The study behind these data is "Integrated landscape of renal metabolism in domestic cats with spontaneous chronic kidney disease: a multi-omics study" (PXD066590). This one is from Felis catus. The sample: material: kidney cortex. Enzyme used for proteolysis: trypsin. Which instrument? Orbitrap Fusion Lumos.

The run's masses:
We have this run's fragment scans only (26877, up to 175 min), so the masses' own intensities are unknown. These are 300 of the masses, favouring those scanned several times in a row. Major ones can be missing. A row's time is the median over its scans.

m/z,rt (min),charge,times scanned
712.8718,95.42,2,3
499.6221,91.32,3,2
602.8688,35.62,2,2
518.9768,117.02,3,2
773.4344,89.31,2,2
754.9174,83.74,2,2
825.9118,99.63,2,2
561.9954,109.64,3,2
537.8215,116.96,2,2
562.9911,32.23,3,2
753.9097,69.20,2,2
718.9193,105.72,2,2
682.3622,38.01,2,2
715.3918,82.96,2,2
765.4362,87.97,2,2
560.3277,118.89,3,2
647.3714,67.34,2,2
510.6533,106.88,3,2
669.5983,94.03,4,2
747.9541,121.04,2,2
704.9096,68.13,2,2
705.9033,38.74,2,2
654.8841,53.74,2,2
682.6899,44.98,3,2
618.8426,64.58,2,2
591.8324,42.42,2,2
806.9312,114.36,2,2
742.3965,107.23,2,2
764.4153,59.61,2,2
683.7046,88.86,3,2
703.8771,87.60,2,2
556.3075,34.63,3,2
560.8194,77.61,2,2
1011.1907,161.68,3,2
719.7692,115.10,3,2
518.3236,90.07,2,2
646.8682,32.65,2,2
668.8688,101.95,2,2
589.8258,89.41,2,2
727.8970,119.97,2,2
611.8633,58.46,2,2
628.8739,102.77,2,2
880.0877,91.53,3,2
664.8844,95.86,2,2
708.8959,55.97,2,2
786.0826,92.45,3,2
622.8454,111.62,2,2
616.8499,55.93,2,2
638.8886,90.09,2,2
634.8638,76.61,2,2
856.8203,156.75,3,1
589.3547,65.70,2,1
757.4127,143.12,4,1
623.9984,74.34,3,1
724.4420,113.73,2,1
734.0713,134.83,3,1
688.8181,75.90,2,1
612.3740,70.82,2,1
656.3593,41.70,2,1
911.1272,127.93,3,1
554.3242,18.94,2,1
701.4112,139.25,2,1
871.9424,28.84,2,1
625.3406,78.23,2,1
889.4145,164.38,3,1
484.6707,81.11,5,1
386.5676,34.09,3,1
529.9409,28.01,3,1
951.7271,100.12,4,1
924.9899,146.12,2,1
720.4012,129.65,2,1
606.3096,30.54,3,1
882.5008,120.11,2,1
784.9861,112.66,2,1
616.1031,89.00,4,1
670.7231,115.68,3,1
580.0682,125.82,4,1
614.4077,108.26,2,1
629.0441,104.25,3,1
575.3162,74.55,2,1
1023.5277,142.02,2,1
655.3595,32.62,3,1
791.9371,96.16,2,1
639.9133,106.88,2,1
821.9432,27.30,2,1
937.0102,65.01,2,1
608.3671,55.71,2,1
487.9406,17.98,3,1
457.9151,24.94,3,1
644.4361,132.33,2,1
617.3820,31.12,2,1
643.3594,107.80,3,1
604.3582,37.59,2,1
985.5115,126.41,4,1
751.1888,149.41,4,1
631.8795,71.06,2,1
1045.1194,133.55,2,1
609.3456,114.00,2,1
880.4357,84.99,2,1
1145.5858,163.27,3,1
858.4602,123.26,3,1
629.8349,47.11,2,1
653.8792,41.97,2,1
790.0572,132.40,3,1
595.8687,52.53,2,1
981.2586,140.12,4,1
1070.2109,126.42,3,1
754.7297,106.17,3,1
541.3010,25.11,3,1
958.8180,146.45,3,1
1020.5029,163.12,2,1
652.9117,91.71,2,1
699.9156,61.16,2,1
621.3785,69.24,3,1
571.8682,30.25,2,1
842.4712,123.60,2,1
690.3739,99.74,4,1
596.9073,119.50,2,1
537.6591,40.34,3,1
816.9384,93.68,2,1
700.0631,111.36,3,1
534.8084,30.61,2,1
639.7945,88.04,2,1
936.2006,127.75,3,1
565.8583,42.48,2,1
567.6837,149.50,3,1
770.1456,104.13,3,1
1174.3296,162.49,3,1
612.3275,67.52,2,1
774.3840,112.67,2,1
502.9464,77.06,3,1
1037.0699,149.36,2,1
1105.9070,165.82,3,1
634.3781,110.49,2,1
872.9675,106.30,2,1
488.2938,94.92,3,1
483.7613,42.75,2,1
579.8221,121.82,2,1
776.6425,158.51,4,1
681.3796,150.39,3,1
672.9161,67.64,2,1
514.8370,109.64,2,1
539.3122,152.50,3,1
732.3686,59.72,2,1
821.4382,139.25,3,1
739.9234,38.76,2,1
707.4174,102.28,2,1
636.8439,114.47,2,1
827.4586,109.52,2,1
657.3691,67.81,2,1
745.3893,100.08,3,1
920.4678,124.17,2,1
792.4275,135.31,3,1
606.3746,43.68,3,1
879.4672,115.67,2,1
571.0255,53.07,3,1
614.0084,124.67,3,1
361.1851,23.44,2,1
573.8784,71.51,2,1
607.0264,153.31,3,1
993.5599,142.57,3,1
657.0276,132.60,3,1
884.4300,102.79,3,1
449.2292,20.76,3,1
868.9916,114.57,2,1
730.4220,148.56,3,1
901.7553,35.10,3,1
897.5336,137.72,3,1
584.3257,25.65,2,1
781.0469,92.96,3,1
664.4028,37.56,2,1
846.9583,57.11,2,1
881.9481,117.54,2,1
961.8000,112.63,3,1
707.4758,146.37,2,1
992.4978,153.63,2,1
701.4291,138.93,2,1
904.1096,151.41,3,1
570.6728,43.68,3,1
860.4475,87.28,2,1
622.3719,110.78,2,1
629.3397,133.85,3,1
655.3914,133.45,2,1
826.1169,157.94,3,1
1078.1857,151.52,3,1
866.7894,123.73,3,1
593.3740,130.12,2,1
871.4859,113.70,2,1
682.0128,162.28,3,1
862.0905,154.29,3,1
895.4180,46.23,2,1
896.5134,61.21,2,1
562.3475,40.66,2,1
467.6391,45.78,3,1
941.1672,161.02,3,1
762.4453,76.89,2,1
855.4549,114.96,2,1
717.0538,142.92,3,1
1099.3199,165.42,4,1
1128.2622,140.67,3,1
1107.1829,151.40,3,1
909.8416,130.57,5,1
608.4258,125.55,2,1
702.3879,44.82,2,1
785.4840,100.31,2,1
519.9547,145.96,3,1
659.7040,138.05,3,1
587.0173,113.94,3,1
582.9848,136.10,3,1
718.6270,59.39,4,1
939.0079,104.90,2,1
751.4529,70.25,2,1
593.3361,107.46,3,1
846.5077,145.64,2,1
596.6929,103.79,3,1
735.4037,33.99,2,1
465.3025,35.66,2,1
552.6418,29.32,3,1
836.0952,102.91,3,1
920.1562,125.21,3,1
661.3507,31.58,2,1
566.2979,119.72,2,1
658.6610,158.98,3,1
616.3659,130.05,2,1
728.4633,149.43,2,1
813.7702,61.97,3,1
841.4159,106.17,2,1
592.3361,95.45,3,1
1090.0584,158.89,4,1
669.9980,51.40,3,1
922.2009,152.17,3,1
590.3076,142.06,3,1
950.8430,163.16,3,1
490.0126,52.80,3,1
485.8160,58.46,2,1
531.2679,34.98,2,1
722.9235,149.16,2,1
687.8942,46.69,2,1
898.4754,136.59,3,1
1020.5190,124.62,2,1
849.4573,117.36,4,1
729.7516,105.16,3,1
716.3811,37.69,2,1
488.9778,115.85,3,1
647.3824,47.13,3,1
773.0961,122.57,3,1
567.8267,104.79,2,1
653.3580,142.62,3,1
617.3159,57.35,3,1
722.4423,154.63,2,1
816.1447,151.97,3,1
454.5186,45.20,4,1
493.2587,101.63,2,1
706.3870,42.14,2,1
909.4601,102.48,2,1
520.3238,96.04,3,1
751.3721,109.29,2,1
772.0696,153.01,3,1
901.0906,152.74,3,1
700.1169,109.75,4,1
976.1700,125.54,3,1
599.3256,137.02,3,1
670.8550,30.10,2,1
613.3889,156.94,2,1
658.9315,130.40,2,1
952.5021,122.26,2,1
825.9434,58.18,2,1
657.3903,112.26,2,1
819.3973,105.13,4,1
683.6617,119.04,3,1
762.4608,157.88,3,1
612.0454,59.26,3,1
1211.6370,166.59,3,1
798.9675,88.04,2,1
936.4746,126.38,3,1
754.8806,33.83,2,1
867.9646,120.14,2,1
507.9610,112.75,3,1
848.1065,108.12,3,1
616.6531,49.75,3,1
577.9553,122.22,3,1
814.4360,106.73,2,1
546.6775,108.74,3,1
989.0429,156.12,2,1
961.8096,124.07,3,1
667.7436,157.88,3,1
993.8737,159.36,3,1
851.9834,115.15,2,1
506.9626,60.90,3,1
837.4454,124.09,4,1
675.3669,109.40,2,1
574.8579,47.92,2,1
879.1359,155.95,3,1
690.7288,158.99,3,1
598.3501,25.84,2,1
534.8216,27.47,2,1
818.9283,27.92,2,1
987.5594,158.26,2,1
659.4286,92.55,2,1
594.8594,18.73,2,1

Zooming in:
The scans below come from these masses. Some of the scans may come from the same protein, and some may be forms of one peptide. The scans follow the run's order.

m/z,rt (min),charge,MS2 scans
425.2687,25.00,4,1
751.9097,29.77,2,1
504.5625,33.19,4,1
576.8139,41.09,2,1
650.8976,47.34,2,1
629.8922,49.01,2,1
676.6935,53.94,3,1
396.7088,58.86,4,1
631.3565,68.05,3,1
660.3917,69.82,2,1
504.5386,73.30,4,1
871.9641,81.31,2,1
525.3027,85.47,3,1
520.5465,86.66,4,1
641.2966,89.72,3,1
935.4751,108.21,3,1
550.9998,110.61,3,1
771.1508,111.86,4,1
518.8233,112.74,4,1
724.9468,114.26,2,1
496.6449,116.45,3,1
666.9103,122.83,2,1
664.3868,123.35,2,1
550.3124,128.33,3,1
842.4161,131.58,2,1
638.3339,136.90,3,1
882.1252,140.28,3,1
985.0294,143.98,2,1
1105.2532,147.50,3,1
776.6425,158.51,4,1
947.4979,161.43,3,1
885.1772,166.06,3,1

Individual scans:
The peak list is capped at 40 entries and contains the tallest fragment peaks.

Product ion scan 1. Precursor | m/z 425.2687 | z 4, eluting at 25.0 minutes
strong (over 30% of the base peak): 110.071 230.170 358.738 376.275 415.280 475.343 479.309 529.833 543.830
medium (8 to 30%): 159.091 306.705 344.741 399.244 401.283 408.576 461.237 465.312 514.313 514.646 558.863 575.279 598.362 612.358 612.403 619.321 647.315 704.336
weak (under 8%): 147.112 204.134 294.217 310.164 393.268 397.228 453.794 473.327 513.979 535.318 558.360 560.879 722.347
Assignment: [+229.1629]-K[+229.1629]EIQEHVK[+229.1629]
Confidence: 99%
From: medium-chain acyl-CoA ligase (ACSM3, A0ABI7Z0V5)
Ions assigned:
- imm H, 110.071
- intact tag, 230.170
- b1++, 294.217
- y3++, 306.705
- b2++, 358.738
- y1, 376.275
- b6+++, 408.576
- b3++, 415.280
- y2, 475.343
- b4++, 479.309
- b5-NH3++, 535.318
- b5++, 543.830
- b6++, 612.358
- y3, 612.403

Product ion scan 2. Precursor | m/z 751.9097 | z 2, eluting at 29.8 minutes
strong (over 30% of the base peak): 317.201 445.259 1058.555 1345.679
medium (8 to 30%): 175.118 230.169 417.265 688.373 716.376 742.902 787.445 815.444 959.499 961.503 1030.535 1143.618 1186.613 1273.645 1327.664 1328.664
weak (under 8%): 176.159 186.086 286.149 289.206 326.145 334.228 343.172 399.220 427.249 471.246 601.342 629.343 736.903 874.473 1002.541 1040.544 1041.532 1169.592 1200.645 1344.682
Assignment: [+229.1629]-SQSSPWRNRR
Confidence: 99%
From: Transmembrane protein 40 (MXI1, A0ABI7X576)
Ions assigned:
- y1, 175.118
- intact tag, 230.169
- a1, 289.206
- b1, 317.201
- a2, 417.265
- b2-H2O, 427.249
- b2, 445.259
- a5, 688.373
- b5, 716.376
- parent-H2O++, 742.902
- y5, 787.445
- b7-H2O, 1040.544
- b7-NH3, 1041.532
- b7, 1058.555
- y9-NH3, 1169.592
- y9, 1186.613

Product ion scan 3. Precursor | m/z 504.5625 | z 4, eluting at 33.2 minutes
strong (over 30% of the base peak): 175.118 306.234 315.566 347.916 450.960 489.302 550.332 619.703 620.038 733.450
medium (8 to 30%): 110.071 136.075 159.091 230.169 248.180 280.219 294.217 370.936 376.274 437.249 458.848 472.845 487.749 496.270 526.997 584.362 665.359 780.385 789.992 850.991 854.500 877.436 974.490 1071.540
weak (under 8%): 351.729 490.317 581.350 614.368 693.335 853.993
Assignment: [+229.1629]-K[+229.1629]K[+229.1629]PPPDDIYVR
Confidence: 99%
From: glutathione transferase (GSTA4, A0ABI7YEF1)
Ions assigned:
- imm Y, 136.075
- y1, 175.118
- intact tag, 230.169
- b1++, 294.217
- b2+++, 315.566
- b3+++, 347.916
- y3, 437.249
- b6+++, 450.960
- b2++, 472.845
- y8++, 487.749
- b7+++, 489.302
- b8+++, 526.997
- y4, 550.332
- b9+++, 581.350
- b10+++, 614.368
- y5, 665.359
- b7++, 733.450
- y6, 780.385
- b8++, 789.992
- y7, 877.436
- y8, 974.490
- y9, 1071.540

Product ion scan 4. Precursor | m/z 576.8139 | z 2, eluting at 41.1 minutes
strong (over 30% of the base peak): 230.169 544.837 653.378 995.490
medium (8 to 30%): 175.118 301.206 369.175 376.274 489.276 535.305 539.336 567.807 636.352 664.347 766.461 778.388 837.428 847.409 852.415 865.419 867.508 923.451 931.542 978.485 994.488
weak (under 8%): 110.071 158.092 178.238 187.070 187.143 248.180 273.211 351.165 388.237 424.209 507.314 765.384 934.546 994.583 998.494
Assignment: [+229.1629]-ASFENSLR
Confidence: 99%
From: IF rod domain-containing protein (KRT18, A0ABI8AM73)
Ions assigned:
- y1-NH3, 158.092
- y1, 175.118
- intact tag, 230.169
- a1, 273.211
- b1, 301.206
- b2, 388.237
- y4, 489.276
- a3, 507.314
- b3, 535.305
- parent-H2O++, 567.807
- a4, 636.352
- b4, 664.347
- y6, 765.384
- b5, 778.388
- a6, 837.428
- b6-H2O, 847.409
- y7, 852.415
- b6, 865.419

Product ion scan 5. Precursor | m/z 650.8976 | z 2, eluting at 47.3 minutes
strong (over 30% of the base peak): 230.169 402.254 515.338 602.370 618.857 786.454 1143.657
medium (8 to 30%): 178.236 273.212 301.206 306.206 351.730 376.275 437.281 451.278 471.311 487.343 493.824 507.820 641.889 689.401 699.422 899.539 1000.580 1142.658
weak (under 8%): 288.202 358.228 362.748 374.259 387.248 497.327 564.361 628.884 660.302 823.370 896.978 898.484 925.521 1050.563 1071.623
Assignment: [+229.1629]-ATLPSPEK[+229.1629]
Confidence: 99%
From: Ubiquitin-like modifier-activating enzyme 1 (UBA1, A0ABI7WAR7)
Ions assigned:
- intact tag, 230.169
- a1, 273.212
- b1, 301.206
- a2, 374.259
- y1, 376.275
- b2, 402.254
- a3, 487.343
- b3-H2O, 497.327
- b3, 515.338
- y3, 602.370
- parent-H2O++, 641.889
- y4, 689.401
- b5, 699.422
- y5, 786.454
- y6, 899.539
- b7, 925.521
- y7, 1000.580

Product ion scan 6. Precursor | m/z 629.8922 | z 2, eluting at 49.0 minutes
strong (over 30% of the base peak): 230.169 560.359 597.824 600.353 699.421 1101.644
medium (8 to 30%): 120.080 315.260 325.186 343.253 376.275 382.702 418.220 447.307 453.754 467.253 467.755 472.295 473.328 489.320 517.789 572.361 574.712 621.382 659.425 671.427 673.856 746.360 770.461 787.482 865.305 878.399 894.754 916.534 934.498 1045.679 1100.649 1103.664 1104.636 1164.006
Assignment: [+229.1629]-LEQVPSK[+229.1629]
Confidence: 99%
From: Poly [ADP-ribose] polymerase (PARP1, A0ABI7WKR3)
Ions assigned:
- intact tag, 230.169
- a1, 315.260
- int. QVP, 325.186
- b1, 343.253
- y1, 376.275
- b2, 472.295
- y3, 560.359
- a3, 572.361
- b3, 600.353
- parent-NH3++, 621.382
- y4, 659.425
- a4, 671.427
- b4, 699.421
- y5-NH3, 770.461
- y5, 787.482
- y6, 916.534

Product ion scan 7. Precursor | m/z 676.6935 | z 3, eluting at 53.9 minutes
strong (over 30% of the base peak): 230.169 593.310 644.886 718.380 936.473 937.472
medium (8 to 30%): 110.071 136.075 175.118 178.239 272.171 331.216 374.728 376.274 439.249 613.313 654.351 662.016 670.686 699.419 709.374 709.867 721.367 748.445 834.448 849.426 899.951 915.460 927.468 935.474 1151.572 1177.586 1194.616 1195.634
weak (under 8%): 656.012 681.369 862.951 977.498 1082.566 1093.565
Assignment: [+229.1629]-TFDQLTSEESK[+229.1629]ER
Confidence: 99%
From: EF-hand domain-containing protein (RCN1, A0ABI7XJI8)
Ions assigned:
- y1, 175.118
- intact tag, 230.169
- b1, 331.216
- y4++, 374.728
- y5++, 439.249
- b3, 593.310
- y9++, 654.351
- parent-H2O+++, 670.686
- y10-H2O++, 709.374
- y10-NH3++, 709.867
- y10++, 718.380
- b4, 721.367
- y4, 748.445
- b5, 834.448
- y12++, 849.426
- b11++, 862.951
- b12++, 927.468
- y7, 1093.565
- b8, 1151.572
- y8-NH3, 1177.586
- y8, 1194.616
- y8 M+1, 1195.634

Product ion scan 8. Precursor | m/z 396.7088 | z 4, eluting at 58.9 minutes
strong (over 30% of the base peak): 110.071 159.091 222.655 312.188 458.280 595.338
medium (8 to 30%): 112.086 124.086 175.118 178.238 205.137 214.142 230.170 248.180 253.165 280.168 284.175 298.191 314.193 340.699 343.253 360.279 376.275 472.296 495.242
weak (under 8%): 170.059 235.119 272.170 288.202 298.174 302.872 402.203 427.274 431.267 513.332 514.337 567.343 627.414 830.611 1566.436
Assignment: [+229.1629]-LDHWEDDLRR
Confidence: 99%
From: LPS responsive beige-like anchor protein (LRBA, A0ABI7YHW0)
Ions assigned:
- imm H, 110.071
- imm R-NH3, 112.086
- imm W, 159.091
- y1, 175.118
- y3-NH3++, 214.142
- y3++, 222.655
- intact tag, 230.170
- y4++, 280.168
- b3++, 298.174
- y2-NH3, 314.193
- b1, 343.253
- y6++, 402.203
- y3-NH3, 427.274
- b2, 458.280
- y7++, 495.242
- a3, 567.343
- b3, 595.338

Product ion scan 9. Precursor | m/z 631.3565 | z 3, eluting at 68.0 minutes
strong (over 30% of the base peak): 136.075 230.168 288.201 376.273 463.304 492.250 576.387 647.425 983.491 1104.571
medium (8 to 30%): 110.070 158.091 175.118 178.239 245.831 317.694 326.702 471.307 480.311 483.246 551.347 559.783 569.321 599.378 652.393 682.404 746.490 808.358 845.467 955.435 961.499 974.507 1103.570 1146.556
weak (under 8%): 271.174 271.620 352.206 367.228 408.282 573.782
Assignment: [+229.1629]-HLATSEDYVALSK[+229.1629]
Confidence: 99%
From: Hexose-6-phosphate dehydrogenase/glucose 1-dehydrogenase (H6PD, A0ABI8AH70)
Ions assigned:
- imm H, 110.070
- imm Y, 136.075
- intact tag, 230.168
- b4-H2O++, 317.694
- b4++, 326.702
- b1, 367.228
- y1, 376.273
- y2, 463.304
- b2, 480.311
- b7-H2O++, 483.246
- b7++, 492.250
- b3, 551.347
- b8++, 573.782
- y3, 576.387
- y4, 647.425
- b4, 652.393
- y5, 746.490
- b7, 983.491
- b8, 1146.556

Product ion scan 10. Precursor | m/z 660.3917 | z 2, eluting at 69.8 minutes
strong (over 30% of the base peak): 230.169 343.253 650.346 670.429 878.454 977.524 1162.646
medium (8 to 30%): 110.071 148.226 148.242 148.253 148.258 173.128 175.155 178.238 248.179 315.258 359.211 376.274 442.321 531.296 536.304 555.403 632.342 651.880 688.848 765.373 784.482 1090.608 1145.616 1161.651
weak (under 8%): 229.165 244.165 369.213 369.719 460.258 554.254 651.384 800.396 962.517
Assignment: [+229.1629]-LVLDNC[+57.0215]K[+229.1629]
Confidence: 99%
From: a variant or close relative of Acidic leucine-rich nuclear phosphoprotein 32 family member (ANP32A, A0ABI7Z2A4)
Ions assigned:
- intact tag, 230.169
- a1, 315.258
- b1, 343.253
- y1, 376.274
- b2, 442.321
- y2, 536.304
- b3, 555.403
- y3-H2O, 632.342
- y3, 650.346
- parent-H2O++, 651.384
- parent-NH3++, 651.880
- b4, 670.429
- y4, 765.373
- y5, 878.454
- y6, 977.524

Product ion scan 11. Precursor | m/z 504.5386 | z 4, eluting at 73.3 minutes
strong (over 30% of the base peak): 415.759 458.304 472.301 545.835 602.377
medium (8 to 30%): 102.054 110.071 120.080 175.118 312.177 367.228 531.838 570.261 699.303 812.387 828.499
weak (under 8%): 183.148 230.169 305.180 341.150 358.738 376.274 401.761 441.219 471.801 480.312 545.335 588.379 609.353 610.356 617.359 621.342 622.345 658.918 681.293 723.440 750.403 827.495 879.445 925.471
Assignment: [+229.1629]-K[+229.1629]ENLFILEEEHR
Confidence: 99%
From: Formimidoyltransferase-cyclodeaminase (FTCD, A0ABI8AES8)
Ions assigned:
- imm E, 102.054
- imm H, 110.071
- imm F, 120.080
- y1, 175.118
- intact tag, 230.169
- y2, 312.177
- y5-H2O++, 341.150
- b2++, 358.738
- b3++, 415.759
- y3, 441.219
- b4++, 472.301
- b5++, 545.835
- y4, 570.261
- b6++, 602.377
- b7++, 658.918
- y5-H2O, 681.293
- y5, 699.303
- b8++, 723.440
- y6, 812.387
- y7, 925.471

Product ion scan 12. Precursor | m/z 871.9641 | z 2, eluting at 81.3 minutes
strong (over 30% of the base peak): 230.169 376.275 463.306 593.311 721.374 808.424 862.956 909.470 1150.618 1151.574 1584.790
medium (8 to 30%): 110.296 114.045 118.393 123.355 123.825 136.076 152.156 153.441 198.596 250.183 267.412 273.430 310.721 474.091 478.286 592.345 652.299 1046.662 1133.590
Against scan 7, this peptide measures about 285.15 Da lighter. The peaks in common include scan 7's b3, b4 and b8. Shifted by that mass: scan 7's y4 to 463.306 (y2 here), y7 to 808.424 (y5 here), y8 to 909.470 (y6 here).
Assignment: [+229.1629]-TFDQLTSEESK[+229.1629]
Confidence: 99%
From: EF-hand domain-containing protein (RCN1, A0ABI7XJI8)
Ions assigned:
- intact tag, 230.169
- y1, 376.275
- y2, 463.306
- b2, 478.286
- y3, 592.345
- b3, 593.311
- b4, 721.374
- y5, 808.424
- parent-H2O++, 862.956
- y6, 909.470
- y8, 1150.618
- b8, 1151.574

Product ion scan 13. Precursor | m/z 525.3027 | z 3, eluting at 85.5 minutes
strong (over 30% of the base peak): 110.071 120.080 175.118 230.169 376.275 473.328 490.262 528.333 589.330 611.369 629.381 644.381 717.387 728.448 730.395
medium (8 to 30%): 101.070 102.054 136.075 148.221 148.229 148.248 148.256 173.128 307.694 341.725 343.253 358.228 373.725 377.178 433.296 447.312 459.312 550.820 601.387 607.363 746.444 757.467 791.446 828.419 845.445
Assignment: [+229.1629]-QLGTVQQVISDR as its M+1 isotope
Confidence: 99%
From: Collagen type VI alpha 3 chain (COL6A3, A0ABI7X184)
Ions assigned:
- imm Q, 101.070
- y1, 175.118
- intact tag, 230.169
- b1, 358.228
- y3, 377.178
- y4, 490.262
- b3, 528.333
- y5, 589.330
- a4, 601.387
- b4-H2O, 611.369
- b4, 629.381
- y6, 717.387
- b5, 728.448
- y7-NH3, 828.419
- y7, 845.445

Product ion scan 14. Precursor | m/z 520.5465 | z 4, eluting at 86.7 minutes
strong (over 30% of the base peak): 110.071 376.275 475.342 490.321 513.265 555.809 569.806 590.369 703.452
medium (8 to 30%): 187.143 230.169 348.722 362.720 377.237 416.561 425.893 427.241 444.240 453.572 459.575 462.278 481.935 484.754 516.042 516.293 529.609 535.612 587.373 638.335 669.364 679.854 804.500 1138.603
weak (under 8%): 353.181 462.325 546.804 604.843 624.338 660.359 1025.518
Assignment: [+229.1629]-FIPHENGIHTIDVK[+229.1629] as its M+1 isotope
Confidence: 90%
From: Calponin-homology (CH) domain-containing protein (FLNB, A0ABI7YC43)
Ions assigned:
- imm H, 110.071
- intact tag, 230.169
- b4++, 362.720
- y1, 376.275
- b1, 377.237
- b5++, 427.241
- y6-H2O++, 462.278
- a2, 462.325
- y2, 475.342
- b2, 490.321
- parent-NH3++++, 516.042
- parent-NH3++++ M+1, 516.293
- b3, 587.373
- y3, 590.369
- y9-NH3++, 604.843
- y10-NH3++, 669.364
- b10-NH3++, 679.854
- y4, 703.452
- y5, 804.500

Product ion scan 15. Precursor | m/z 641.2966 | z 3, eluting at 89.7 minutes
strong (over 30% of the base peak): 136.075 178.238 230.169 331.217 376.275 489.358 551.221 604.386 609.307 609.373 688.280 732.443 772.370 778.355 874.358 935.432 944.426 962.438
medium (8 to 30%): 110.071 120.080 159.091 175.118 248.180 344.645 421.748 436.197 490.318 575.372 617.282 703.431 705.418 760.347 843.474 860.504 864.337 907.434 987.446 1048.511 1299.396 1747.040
Assignment: [+229.1629]-YTDYYIWHDC[+57.0215]TR
Confidence: 98%
From: Glycosyl hydrolase family 13 catalytic domain-containing protein (SLC3A1, A0ABI7XXP2)
Ions assigned:
- imm H, 110.071
- imm Y, 136.075
- imm W, 159.091
- y1, 175.118
- intact tag, 230.169
- y5++, 344.645
- y3, 436.197
- y4, 551.221
- b3, 609.307
- y5, 688.280
- b4, 772.370
- y6, 874.358
- a5, 907.434
- b5, 935.432
- y7, 987.446
- b6, 1048.511

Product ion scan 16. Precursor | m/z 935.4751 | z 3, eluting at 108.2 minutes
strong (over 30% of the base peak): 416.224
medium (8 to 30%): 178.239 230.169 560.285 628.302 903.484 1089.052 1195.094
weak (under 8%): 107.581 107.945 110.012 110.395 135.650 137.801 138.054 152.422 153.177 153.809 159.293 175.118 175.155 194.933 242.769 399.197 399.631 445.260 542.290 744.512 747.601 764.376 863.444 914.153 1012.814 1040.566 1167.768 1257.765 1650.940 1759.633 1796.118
Assignment: [+229.1629]-TNN[+0.9840]GFVQNEDILEK[+229.1629]DPDPGSR
Confidence: 90%
From: Glycosyl hydrolase family 13 catalytic domain-containing protein (SLC3A1, A0ABI7XXP2)
Ions assigned:
- y1, 175.118
- intact tag, 230.169
- y4-NH3, 399.197
- y4, 416.224
- b2, 445.260
- b3, 560.285
- y6, 628.302
- b5, 764.376
- b6, 863.444
- b15++, 1089.052
- b17++, 1195.094

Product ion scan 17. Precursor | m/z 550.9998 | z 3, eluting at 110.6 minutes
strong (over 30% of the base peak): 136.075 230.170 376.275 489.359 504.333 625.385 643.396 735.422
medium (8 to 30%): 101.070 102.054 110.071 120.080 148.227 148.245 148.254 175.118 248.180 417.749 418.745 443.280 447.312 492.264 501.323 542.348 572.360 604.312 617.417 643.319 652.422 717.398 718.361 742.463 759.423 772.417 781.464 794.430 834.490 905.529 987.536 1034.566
Assignment: [+229.1629]-TGAIYVAEIGAK[+229.1629]
Confidence: 98%
From: NHL repeat containing 3 (NHLRC3, A0ABI7Y3Y6)
Ions assigned:
- imm E, 102.054
- imm Y, 136.075
- intact tag, 230.170
- y1, 376.275
- y2, 447.312
- y3, 504.333
- b4, 572.360
- y4, 617.417
- b5, 735.422
- b6, 834.490
- b7, 905.529
- b8, 1034.566
Probably mixed in: [+229.1629]-AAAVTVQEYLK[+229.1629] (3+), giving b3 443.280, y2 489.359, b4 542.348, b5 643.396, y3 652.422, b6 742.463, y4 781.464

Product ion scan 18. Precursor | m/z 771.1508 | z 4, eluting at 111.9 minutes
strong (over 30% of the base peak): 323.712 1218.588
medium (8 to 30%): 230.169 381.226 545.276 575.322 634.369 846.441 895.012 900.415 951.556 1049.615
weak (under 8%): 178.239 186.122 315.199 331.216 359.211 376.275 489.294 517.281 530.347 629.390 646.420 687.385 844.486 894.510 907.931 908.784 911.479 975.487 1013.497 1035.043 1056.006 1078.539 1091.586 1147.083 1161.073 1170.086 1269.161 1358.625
Assignment: [+229.1629]-EGEPEELMVDNWRPAQPLN[+0.9840]NRK[+229.1629]
Confidence: 75%
From: Carbonic anhydrase (CA2, A0ABI7XXV4), if the peptide is right
Ions assigned:
- intact tag, 230.169
- y3-NH3++, 315.199
- y3++, 323.712
- a1, 331.216
- b1, 359.211
- y1, 376.275
- y4++, 381.226
- a3, 517.281
- b3, 545.276
- y12+++, 575.322
- y3-NH3, 629.390
- y9++, 634.369
- y3, 646.420
- y19+++, 846.441
- b6, 900.415
- b13++, 907.931
- y13-NH3++, 911.479
- b7, 1013.497
- y15++, 1035.043
- b16++, 1056.006
- y16++, 1091.586
- b18++, 1161.073
- b19++, 1218.588
- y19++, 1269.161
- b10, 1358.625

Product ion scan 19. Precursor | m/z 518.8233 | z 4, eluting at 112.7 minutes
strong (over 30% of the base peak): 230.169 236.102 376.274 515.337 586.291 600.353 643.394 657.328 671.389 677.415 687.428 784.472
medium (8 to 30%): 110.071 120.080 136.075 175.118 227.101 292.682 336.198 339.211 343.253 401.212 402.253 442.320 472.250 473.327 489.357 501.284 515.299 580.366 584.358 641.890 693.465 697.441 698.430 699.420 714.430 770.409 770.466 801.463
Relative to scan 5, the neutral mass is about 771.48 Da heavier. Recurring here: scan 5's b2, b3, b5 and y1.
Assignment: [+229.1629]-ATLPSPEK[+229.1629]LPGFK[+229.1629]
Confidence: 99%
From: Ubiquitin-like modifier-activating enzyme 1 (UBA1, A0ABI7WAR7)
Ions assigned:
- imm F, 120.080
- intact tag, 230.169
- y4++, 339.211
- y1, 376.274
- b2, 402.253
- b3, 515.337
- y3, 580.366
- int. PEK[+229.1629], 584.358
- b8++, 641.890
- int. SPEK[+229.1629], 671.389
- y4, 677.415
- y8++, 687.428
- int. PEK[+229.1629]L, 697.441
- b9++, 698.430
- b5, 699.420
- y10-H2O++, 770.466

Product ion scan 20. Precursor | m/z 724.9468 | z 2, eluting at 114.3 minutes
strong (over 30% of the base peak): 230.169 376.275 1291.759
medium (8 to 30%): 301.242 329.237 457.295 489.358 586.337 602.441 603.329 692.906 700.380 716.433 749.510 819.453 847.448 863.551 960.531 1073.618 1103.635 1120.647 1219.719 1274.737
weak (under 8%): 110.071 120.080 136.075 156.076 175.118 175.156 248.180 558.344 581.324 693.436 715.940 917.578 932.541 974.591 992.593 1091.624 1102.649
Assignment: [+229.1629]-VQENFLLK[+229.1629]
Confidence: 99%
From: Calbindin (CALB1, A0ABI7YN78)
Ions assigned:
- imm F, 120.080
- intact tag, 230.169
- a1, 301.242
- b1, 329.237
- y1, 376.275
- b2, 457.295
- y2, 489.358
- a3, 558.344
- b3, 586.337
- y3, 602.441
- b4, 700.380
- parent-H2O++, 715.940
- parent-NH3++, 716.433
- y4, 749.510
- a5, 819.453
- b5, 847.448
- y5, 863.551
- a6, 932.541
- b6, 960.531
- y6-H2O, 974.591
- y6, 992.593
- b7, 1073.618
- y7-H2O, 1102.649
- y7-NH3, 1103.635
- y7, 1120.647

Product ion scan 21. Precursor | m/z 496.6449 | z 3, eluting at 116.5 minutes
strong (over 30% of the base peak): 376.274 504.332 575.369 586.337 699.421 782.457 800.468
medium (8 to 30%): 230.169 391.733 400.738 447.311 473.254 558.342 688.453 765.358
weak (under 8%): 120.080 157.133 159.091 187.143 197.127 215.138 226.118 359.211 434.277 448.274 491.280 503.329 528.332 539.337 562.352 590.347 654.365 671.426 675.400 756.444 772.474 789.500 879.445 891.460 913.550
Assignment: [+229.1629]-EGGLLTLAGAK[+229.1629]
Confidence: 99%
From: Dihydropteridine reductase (QDPR, A0ABI7Z0V0)
Ions assigned:
- int. LT-CO, 187.143
- int. LT-H2O, 197.127
- int. LT, 215.138
- intact tag, 230.169
- b1, 359.211
- y1, 376.274
- y2, 447.311
- b3, 473.254
- y3, 504.332
- y9-NH3++, 528.332
- y4-NH3, 558.342
- y4, 575.369
- b4, 586.337
- y5-NH3, 671.426
- y5, 688.453
- b5, 699.421
- y6-NH3, 772.474
- b6-H2O, 782.457
- y6, 789.500
- b6, 800.468
- b7, 913.550

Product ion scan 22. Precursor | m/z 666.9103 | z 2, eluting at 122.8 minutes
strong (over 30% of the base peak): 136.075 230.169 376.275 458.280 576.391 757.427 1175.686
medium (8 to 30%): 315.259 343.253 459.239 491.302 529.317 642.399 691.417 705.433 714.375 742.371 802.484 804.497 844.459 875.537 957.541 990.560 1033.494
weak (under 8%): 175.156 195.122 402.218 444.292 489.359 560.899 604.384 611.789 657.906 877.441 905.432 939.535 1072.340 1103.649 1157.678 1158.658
Assignment: [+229.1629]-LDALDSIK[+229.1629]
Confidence: 99%
From: Carbonic anhydrase (CA2, A0ABI7XXV4)
Ions assigned:
- intact tag, 230.169
- a1, 315.259
- b1, 343.253
- y1, 376.275
- b2, 458.280
- y2, 489.359
- b3, 529.317
- y3, 576.391
- b4, 642.399
- parent-H2O++, 657.906
- y4, 691.417
- b5, 757.427
- y5, 804.497
- b6, 844.459
- y6, 875.537
- b7-H2O, 939.535
- b7, 957.541
- y7, 990.560

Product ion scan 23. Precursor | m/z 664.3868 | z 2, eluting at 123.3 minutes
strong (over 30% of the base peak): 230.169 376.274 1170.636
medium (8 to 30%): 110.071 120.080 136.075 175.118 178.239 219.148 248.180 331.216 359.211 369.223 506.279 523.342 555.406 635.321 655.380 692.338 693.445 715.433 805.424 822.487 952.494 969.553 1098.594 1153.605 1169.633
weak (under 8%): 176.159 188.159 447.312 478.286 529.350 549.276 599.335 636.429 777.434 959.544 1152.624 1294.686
Assignment: [+229.1629]-EFEGLFK[+229.1629]
Confidence: 99%
From: Ubiquitin-like modifier-activating enzyme 1 (UBA1, A0ABI7WAR7)
Ions assigned:
- imm F, 120.080
- intact tag, 230.169
- a1, 331.216
- b1, 359.211
- y1, 376.274
- a2, 478.286
- b2, 506.279
- y2, 523.342
- b3, 635.321
- y3, 636.429
- parent-H2O++, 655.380
- b4, 692.338
- y4, 693.445
- a5, 777.434
- b5, 805.424
- y5, 822.487
- b6, 952.494
- y6, 969.553

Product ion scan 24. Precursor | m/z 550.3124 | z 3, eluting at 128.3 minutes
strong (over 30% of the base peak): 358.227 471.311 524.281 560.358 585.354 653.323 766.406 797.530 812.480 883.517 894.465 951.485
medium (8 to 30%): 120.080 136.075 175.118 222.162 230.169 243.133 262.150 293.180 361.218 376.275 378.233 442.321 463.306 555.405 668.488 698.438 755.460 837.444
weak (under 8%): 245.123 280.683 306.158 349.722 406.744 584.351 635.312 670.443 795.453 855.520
Assignment: [+229.1629]-QINIGGALEYVSR
Confidence: 99%
From: Collagen type VI alpha 3 chain (COL6A3, A0ABI7X184)
Ions assigned:
- imm Y, 136.075
- y1, 175.118
- intact tag, 230.169
- int. LE, 243.133
- y2-NH3, 245.123
- y2, 262.150
- b1, 358.227
- y3, 361.218
- b2, 471.311
- y4, 524.281
- b3, 585.354
- y5-H2O, 635.312
- y5, 653.323
- a4, 670.443
- b4, 698.438
- b5, 755.460
- y6, 766.406
- b6-NH3, 795.453
- b6, 812.480
- y7, 837.444
- a7, 855.520
- b7, 883.517
- y8, 894.465
- y9, 951.485
Probably mixed in: [+229.1629]-IVILEYQPSK[+229.1629] (3+), giving y1 376.275, b2 442.321, y2 463.306, b3 555.405, y3 560.358, b4 668.488, b5 797.530

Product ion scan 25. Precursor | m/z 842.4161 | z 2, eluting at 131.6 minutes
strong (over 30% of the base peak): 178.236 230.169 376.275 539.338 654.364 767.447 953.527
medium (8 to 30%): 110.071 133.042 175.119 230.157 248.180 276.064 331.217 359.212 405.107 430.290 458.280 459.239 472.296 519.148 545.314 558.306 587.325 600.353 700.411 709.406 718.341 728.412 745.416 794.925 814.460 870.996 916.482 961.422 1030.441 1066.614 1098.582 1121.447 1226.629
Assignment: C[+57.0215]DENVLWLDYK[+229.1629]
Confidence: 99%
From: Pyruvate kinase PKM (PKM, P11979)
Ions assigned:
- a1, 133.042
- intact tag, 230.169
- b2, 276.064
- y1, 376.275
- b3, 405.107
- b4, 519.148
- y2, 539.338
- y3, 654.364
- y4, 767.447
- y5, 953.527
- y6, 1066.614

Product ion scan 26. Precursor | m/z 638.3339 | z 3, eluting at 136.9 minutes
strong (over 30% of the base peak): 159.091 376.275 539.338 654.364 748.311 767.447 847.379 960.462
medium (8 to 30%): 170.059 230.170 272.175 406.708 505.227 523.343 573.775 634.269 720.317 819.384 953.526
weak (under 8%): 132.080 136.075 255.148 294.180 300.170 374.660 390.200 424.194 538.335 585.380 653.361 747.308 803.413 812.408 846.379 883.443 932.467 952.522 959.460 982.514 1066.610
Relative to scan 25, the neutral mass is about 229.16 Da heavier. Recurring here: that scan's y1, y2, y3, y4, y5 and y6. Shifted by that mass: scan 25's b2 to 505.227, b3 to 634.269, b4 to 748.311.
Assignment: [+229.1629]-C[+57.0215]DENVLWLDYK[+229.1629]
Confidence: 99%
From: Pyruvate kinase PKM (PKM, P11979)
Ions assigned:
- imm Y, 136.075
- imm W, 159.091
- intact tag, 230.170
- int. LW-CO, 272.175
- int. LW, 300.170
- y1, 376.275
- b1, 390.200
- b2, 505.227
- y2, 539.338
- b3, 634.269
- y3, 654.364
- a4, 720.317
- b4, 748.311
- y4, 767.447
- a5, 819.384
- b5, 847.379
- a6, 932.467
- y5, 953.526
- b6, 960.462
- y6, 1066.610

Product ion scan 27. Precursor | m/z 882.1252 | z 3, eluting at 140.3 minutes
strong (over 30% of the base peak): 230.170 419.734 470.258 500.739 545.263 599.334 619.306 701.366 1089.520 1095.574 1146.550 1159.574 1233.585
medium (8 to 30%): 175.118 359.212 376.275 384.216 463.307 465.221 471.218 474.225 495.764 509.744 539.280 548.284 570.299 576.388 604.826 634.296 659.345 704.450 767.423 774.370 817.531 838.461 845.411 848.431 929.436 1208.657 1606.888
Assignment: [+229.1629]-NAPSPAATSSLAISGMIADEVQQR as its M+1 isotope
Confidence: 85%
From: L-2-hydroxyglutarate dehydrogenase, mitochondrial (L2HGDH, A0ABI7WK43)
Ions assigned:
- y1, 175.118
- intact tag, 230.170
- y9++, 545.263
- b4, 599.334
- y5, 659.345
- b6, 767.423
- y6, 774.370
- b7, 838.461
- y7, 845.411
- y9, 1089.520
- b10-H2O, 1095.574
- y10, 1146.550
- b11-H2O, 1208.657
- y11, 1233.585

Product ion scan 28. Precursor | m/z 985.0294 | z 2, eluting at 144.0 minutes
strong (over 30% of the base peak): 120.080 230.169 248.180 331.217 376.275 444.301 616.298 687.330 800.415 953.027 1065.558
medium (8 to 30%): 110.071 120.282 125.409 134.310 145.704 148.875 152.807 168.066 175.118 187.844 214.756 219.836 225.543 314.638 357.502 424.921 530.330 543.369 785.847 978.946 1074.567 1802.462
Assignment: [+229.1629]-TIVVM[+15.9949]DSYGIDLLER
Confidence: 90%
From: Long-chain-fatty-acid--CoA ligase (ACSL1, A0ABI7X0L3)
Ions assigned:
- y1, 175.118
- intact tag, 230.169
- b1, 331.217
- b2, 444.301
- y4, 530.330
- b3, 543.369
- parent-CH4SO++, 953.027
- y9, 1065.558

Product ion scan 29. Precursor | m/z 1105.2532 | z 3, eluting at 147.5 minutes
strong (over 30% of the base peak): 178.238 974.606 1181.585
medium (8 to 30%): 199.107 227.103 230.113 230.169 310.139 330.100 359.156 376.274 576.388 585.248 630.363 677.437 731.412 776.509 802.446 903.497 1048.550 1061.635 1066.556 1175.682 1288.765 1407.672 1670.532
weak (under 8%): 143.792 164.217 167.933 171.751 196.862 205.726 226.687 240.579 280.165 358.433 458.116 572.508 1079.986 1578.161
Assignment: [+229.1629]-GLETTATYDPETQEFILNSPTVTSIK[+229.1629]
Confidence: 99%
From: Acyl-coenzyme A oxidase (ACOX1, A0ABI8AGI4)
Ions assigned:
- int. PT, 199.107
- int. PE, 227.103
- int. TQ, 230.113
- intact tag, 230.169
- int. ETQ, 359.156
- y1, 376.274
- y3, 576.388
- int. PETQE, 585.248
- b4, 630.363
- y4, 677.437
- b5, 731.412
- y5, 776.509
- b6, 802.446
- b7, 903.497
- y7, 974.606
- b8-H2O, 1048.550
- y8, 1061.635
- b8, 1066.556
- y9, 1175.682
- b9, 1181.585
- y10, 1288.765
- b11, 1407.672

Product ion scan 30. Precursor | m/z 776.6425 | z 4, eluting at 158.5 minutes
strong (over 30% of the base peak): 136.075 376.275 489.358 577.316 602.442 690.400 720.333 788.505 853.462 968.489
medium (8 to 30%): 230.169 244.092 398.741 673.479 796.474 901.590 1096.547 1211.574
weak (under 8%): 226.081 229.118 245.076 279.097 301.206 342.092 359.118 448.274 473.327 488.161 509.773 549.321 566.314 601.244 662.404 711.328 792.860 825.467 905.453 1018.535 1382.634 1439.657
Assignment: [+229.1629]-AFELYDQDGNGYIDENELDALLK[+229.1629]
Confidence: 99%
From: Calbindin (CALB1, A0ABI7YN78)
Ions assigned:
- imm Y, 136.075
- int. ID, 229.118
- intact tag, 230.169
- int. DQ, 244.092
- int. DE, 245.076
- int. YD, 279.097
- b1, 301.206
- int. DQD, 359.118
- y1, 376.275
- b2, 448.274
- int. DENE, 488.161
- y2, 489.358
- a3, 549.321
- b3, 577.316
- y3, 602.442
- a4, 662.404
- y4, 673.479
- b4, 690.400
- y5, 788.505
- a5, 825.467
- b5, 853.462
- y6, 901.590
- b6, 968.489
- b7, 1096.547
- b8, 1211.574
- b10, 1382.634
- b11, 1439.657

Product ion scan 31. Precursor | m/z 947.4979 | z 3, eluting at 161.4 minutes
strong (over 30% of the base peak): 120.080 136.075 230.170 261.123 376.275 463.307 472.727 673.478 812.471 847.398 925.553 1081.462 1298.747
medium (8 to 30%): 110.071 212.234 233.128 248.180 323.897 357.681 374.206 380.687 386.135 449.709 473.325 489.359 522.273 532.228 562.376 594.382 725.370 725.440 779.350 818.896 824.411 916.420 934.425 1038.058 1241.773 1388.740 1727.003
Assignment: [+229.1629]-QEGDTSSM[+15.9949]IFSIPYIISYVSK[+229.1629] as its M+1 isotope
Confidence: 99%
From: Oxaloacetate tautomerase FAHD1, mitochondrial (FAHD1, A0ABI7WB50)
Ions assigned:
- imm F, 120.080
- imm Y, 136.075
- intact tag, 230.170
- int. M[+15.9949]I-CO, 233.128
- int. M[+15.9949]I, 261.123
- int. IPY, 374.206
- y1, 376.275
- y2, 463.307
- y3, 562.376
- y4, 725.440
- y5, 812.471
- b6, 847.398
- b7-H2O, 916.420
- y6, 925.553
- b7, 934.425
- b8, 1081.462
- y9, 1298.747

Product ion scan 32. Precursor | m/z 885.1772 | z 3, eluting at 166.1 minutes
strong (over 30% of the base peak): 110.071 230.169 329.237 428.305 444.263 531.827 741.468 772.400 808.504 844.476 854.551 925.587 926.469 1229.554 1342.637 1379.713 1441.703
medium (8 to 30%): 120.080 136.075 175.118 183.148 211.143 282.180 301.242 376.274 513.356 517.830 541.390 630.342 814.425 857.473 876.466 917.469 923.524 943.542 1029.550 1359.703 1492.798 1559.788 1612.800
Assignment: [+229.1629]-IGIVELAHVLPTEEN[+0.9840]FLLLFR
Confidence: 98%
From: Calbindin (CALB1, A0ABI7YN78)
Ions assigned:
- imm H, 110.071
- imm F, 120.080
- y1, 175.118
- int. LP-CO, 183.148
- int. LP, 211.143
- intact tag, 230.169
- b3, 513.356
- b8++, 531.827
- b5, 741.468
- y6, 808.504
- b6, 854.551
- y7, 923.524
- b7, 925.587
- y11, 1379.713
- y12, 1492.798

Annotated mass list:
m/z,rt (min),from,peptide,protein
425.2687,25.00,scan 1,[+229.1629]-K[+229.1629]EIQEHVK[+229.1629],ACSM3
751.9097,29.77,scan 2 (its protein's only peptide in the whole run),[+229.1629]-SQSSPWRNRR,MXI1 (rests on one peptide)
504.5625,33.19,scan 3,[+229.1629]-K[+229.1629]K[+229.1629]PPPDDIYVR,GSTA4
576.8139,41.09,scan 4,[+229.1629]-ASFENSLR,KRT18
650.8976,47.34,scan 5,[+229.1629]-ATLPSPEK[+229.1629],UBA1
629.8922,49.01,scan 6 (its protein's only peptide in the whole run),[+229.1629]-LEQVPSK[+229.1629],PARP1 (rests on one peptide)
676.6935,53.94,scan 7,[+229.1629]-TFDQLTSEESK[+229.1629]ER,RCN1
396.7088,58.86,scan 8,[+229.1629]-LDHWEDDLRR,LRBA
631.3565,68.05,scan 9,[+229.1629]-HLATSEDYVALSK[+229.1629],H6PD
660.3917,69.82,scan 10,[+229.1629]-LVLDNC[+57.0215]K[+229.1629],a variant or close relative of ANP32A
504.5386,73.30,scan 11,[+229.1629]-K[+229.1629]ENLFILEEEHR,FTCD
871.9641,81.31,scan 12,[+229.1629]-TFDQLTSEESK[+229.1629],RCN1
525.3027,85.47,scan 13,[+229.1629]-QLGTVQQVISDR as its M+1 isotope,COL6A3
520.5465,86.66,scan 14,[+229.1629]-FIPHENGIHTIDVK[+229.1629] as its M+1 isotope,FLNB
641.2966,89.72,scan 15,[+229.1629]-YTDYYIWHDC[+57.0215]TR,SLC3A1
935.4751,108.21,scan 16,[+229.1629]-TNN[+0.9840]GFVQNEDILEK[+229.1629]DPDPGSR,SLC3A1
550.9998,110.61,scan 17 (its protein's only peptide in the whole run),[+229.1629]-TGAIYVAEIGAK[+229.1629],NHLRC3 (rests on one peptide)
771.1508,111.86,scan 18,[+229.1629]-EGEPEELMVDNWRPAQPLN[+0.9840]NRK[+229.1629] (uncertain),"CA2, if the peptide is right"
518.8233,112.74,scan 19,[+229.1629]-ATLPSPEK[+229.1629]LPGFK[+229.1629],UBA1
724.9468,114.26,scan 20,[+229.1629]-VQENFLLK[+229.1629],CALB1
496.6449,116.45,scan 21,[+229.1629]-EGGLLTLAGAK[+229.1629],QDPR
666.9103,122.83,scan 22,[+229.1629]-LDALDSIK[+229.1629],CA2
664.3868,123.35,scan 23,[+229.1629]-EFEGLFK[+229.1629],UBA1
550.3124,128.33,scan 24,[+229.1629]-QINIGGALEYVSR,COL6A3
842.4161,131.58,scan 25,C[+57.0215]DENVLWLDYK[+229.1629],PKM
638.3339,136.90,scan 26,[+229.1629]-C[+57.0215]DENVLWLDYK[+229.1629],PKM
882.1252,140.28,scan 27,[+229.1629]-NAPSPAATSSLAISGMIADEVQQR as its M+1 isotope,L2HGDH
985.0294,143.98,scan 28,[+229.1629]-TIVVM[+15.9949]DSYGIDLLER,ACSL1
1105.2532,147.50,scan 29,[+229.1629]-GLETTATYDPETQEFILNSPTVTSIK[+229.1629],ACOX1
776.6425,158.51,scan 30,[+229.1629]-AFELYDQDGNGYIDENELDALLK[+229.1629],CALB1
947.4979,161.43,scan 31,[+229.1629]-QEGDTSSM[+15.9949]IFSIPYIISYVSK[+229.1629] as its M+1 isotope,FAHD1
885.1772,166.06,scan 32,[+229.1629]-IGIVELAHVLPTEEN[+0.9840]FLLLFR,CALB1

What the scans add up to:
- Scans 5, 19 and 23: 3 peptides of Ubiquitin-like modifier-activating enzyme 1 (UBA1, A0ABI7WAR7). These scans cover residues 665-671 and 845-857 of its 1072 residues.
- Scans 7 and 12: 2 peptides of EF-hand domain-containing protein (RCN1, A0ABI7XJI8). These scans cover residues 71-83 of its 331 residues.
- Scans 13 and 24: 2 peptides of Collagen type VI alpha 3 chain (COL6A3, A0ABI7X184). These scans cover residues 987-998 and 1103-1115 of its 2972 residues.
- Scans 15 and 16: 2 peptides of Glycosyl hydrolase family 13 catalytic domain-containing protein (SLC3A1, A0ABI7XXP2). These scans cover residues 20-40 and 229-240 of its 681 residues.
- Scans 20, 30 and 32: 3 peptides of Calbindin (CALB1, A0ABI7YN78). These scans cover residues 73-93, 173-180 and 194-216 of its 261 residues.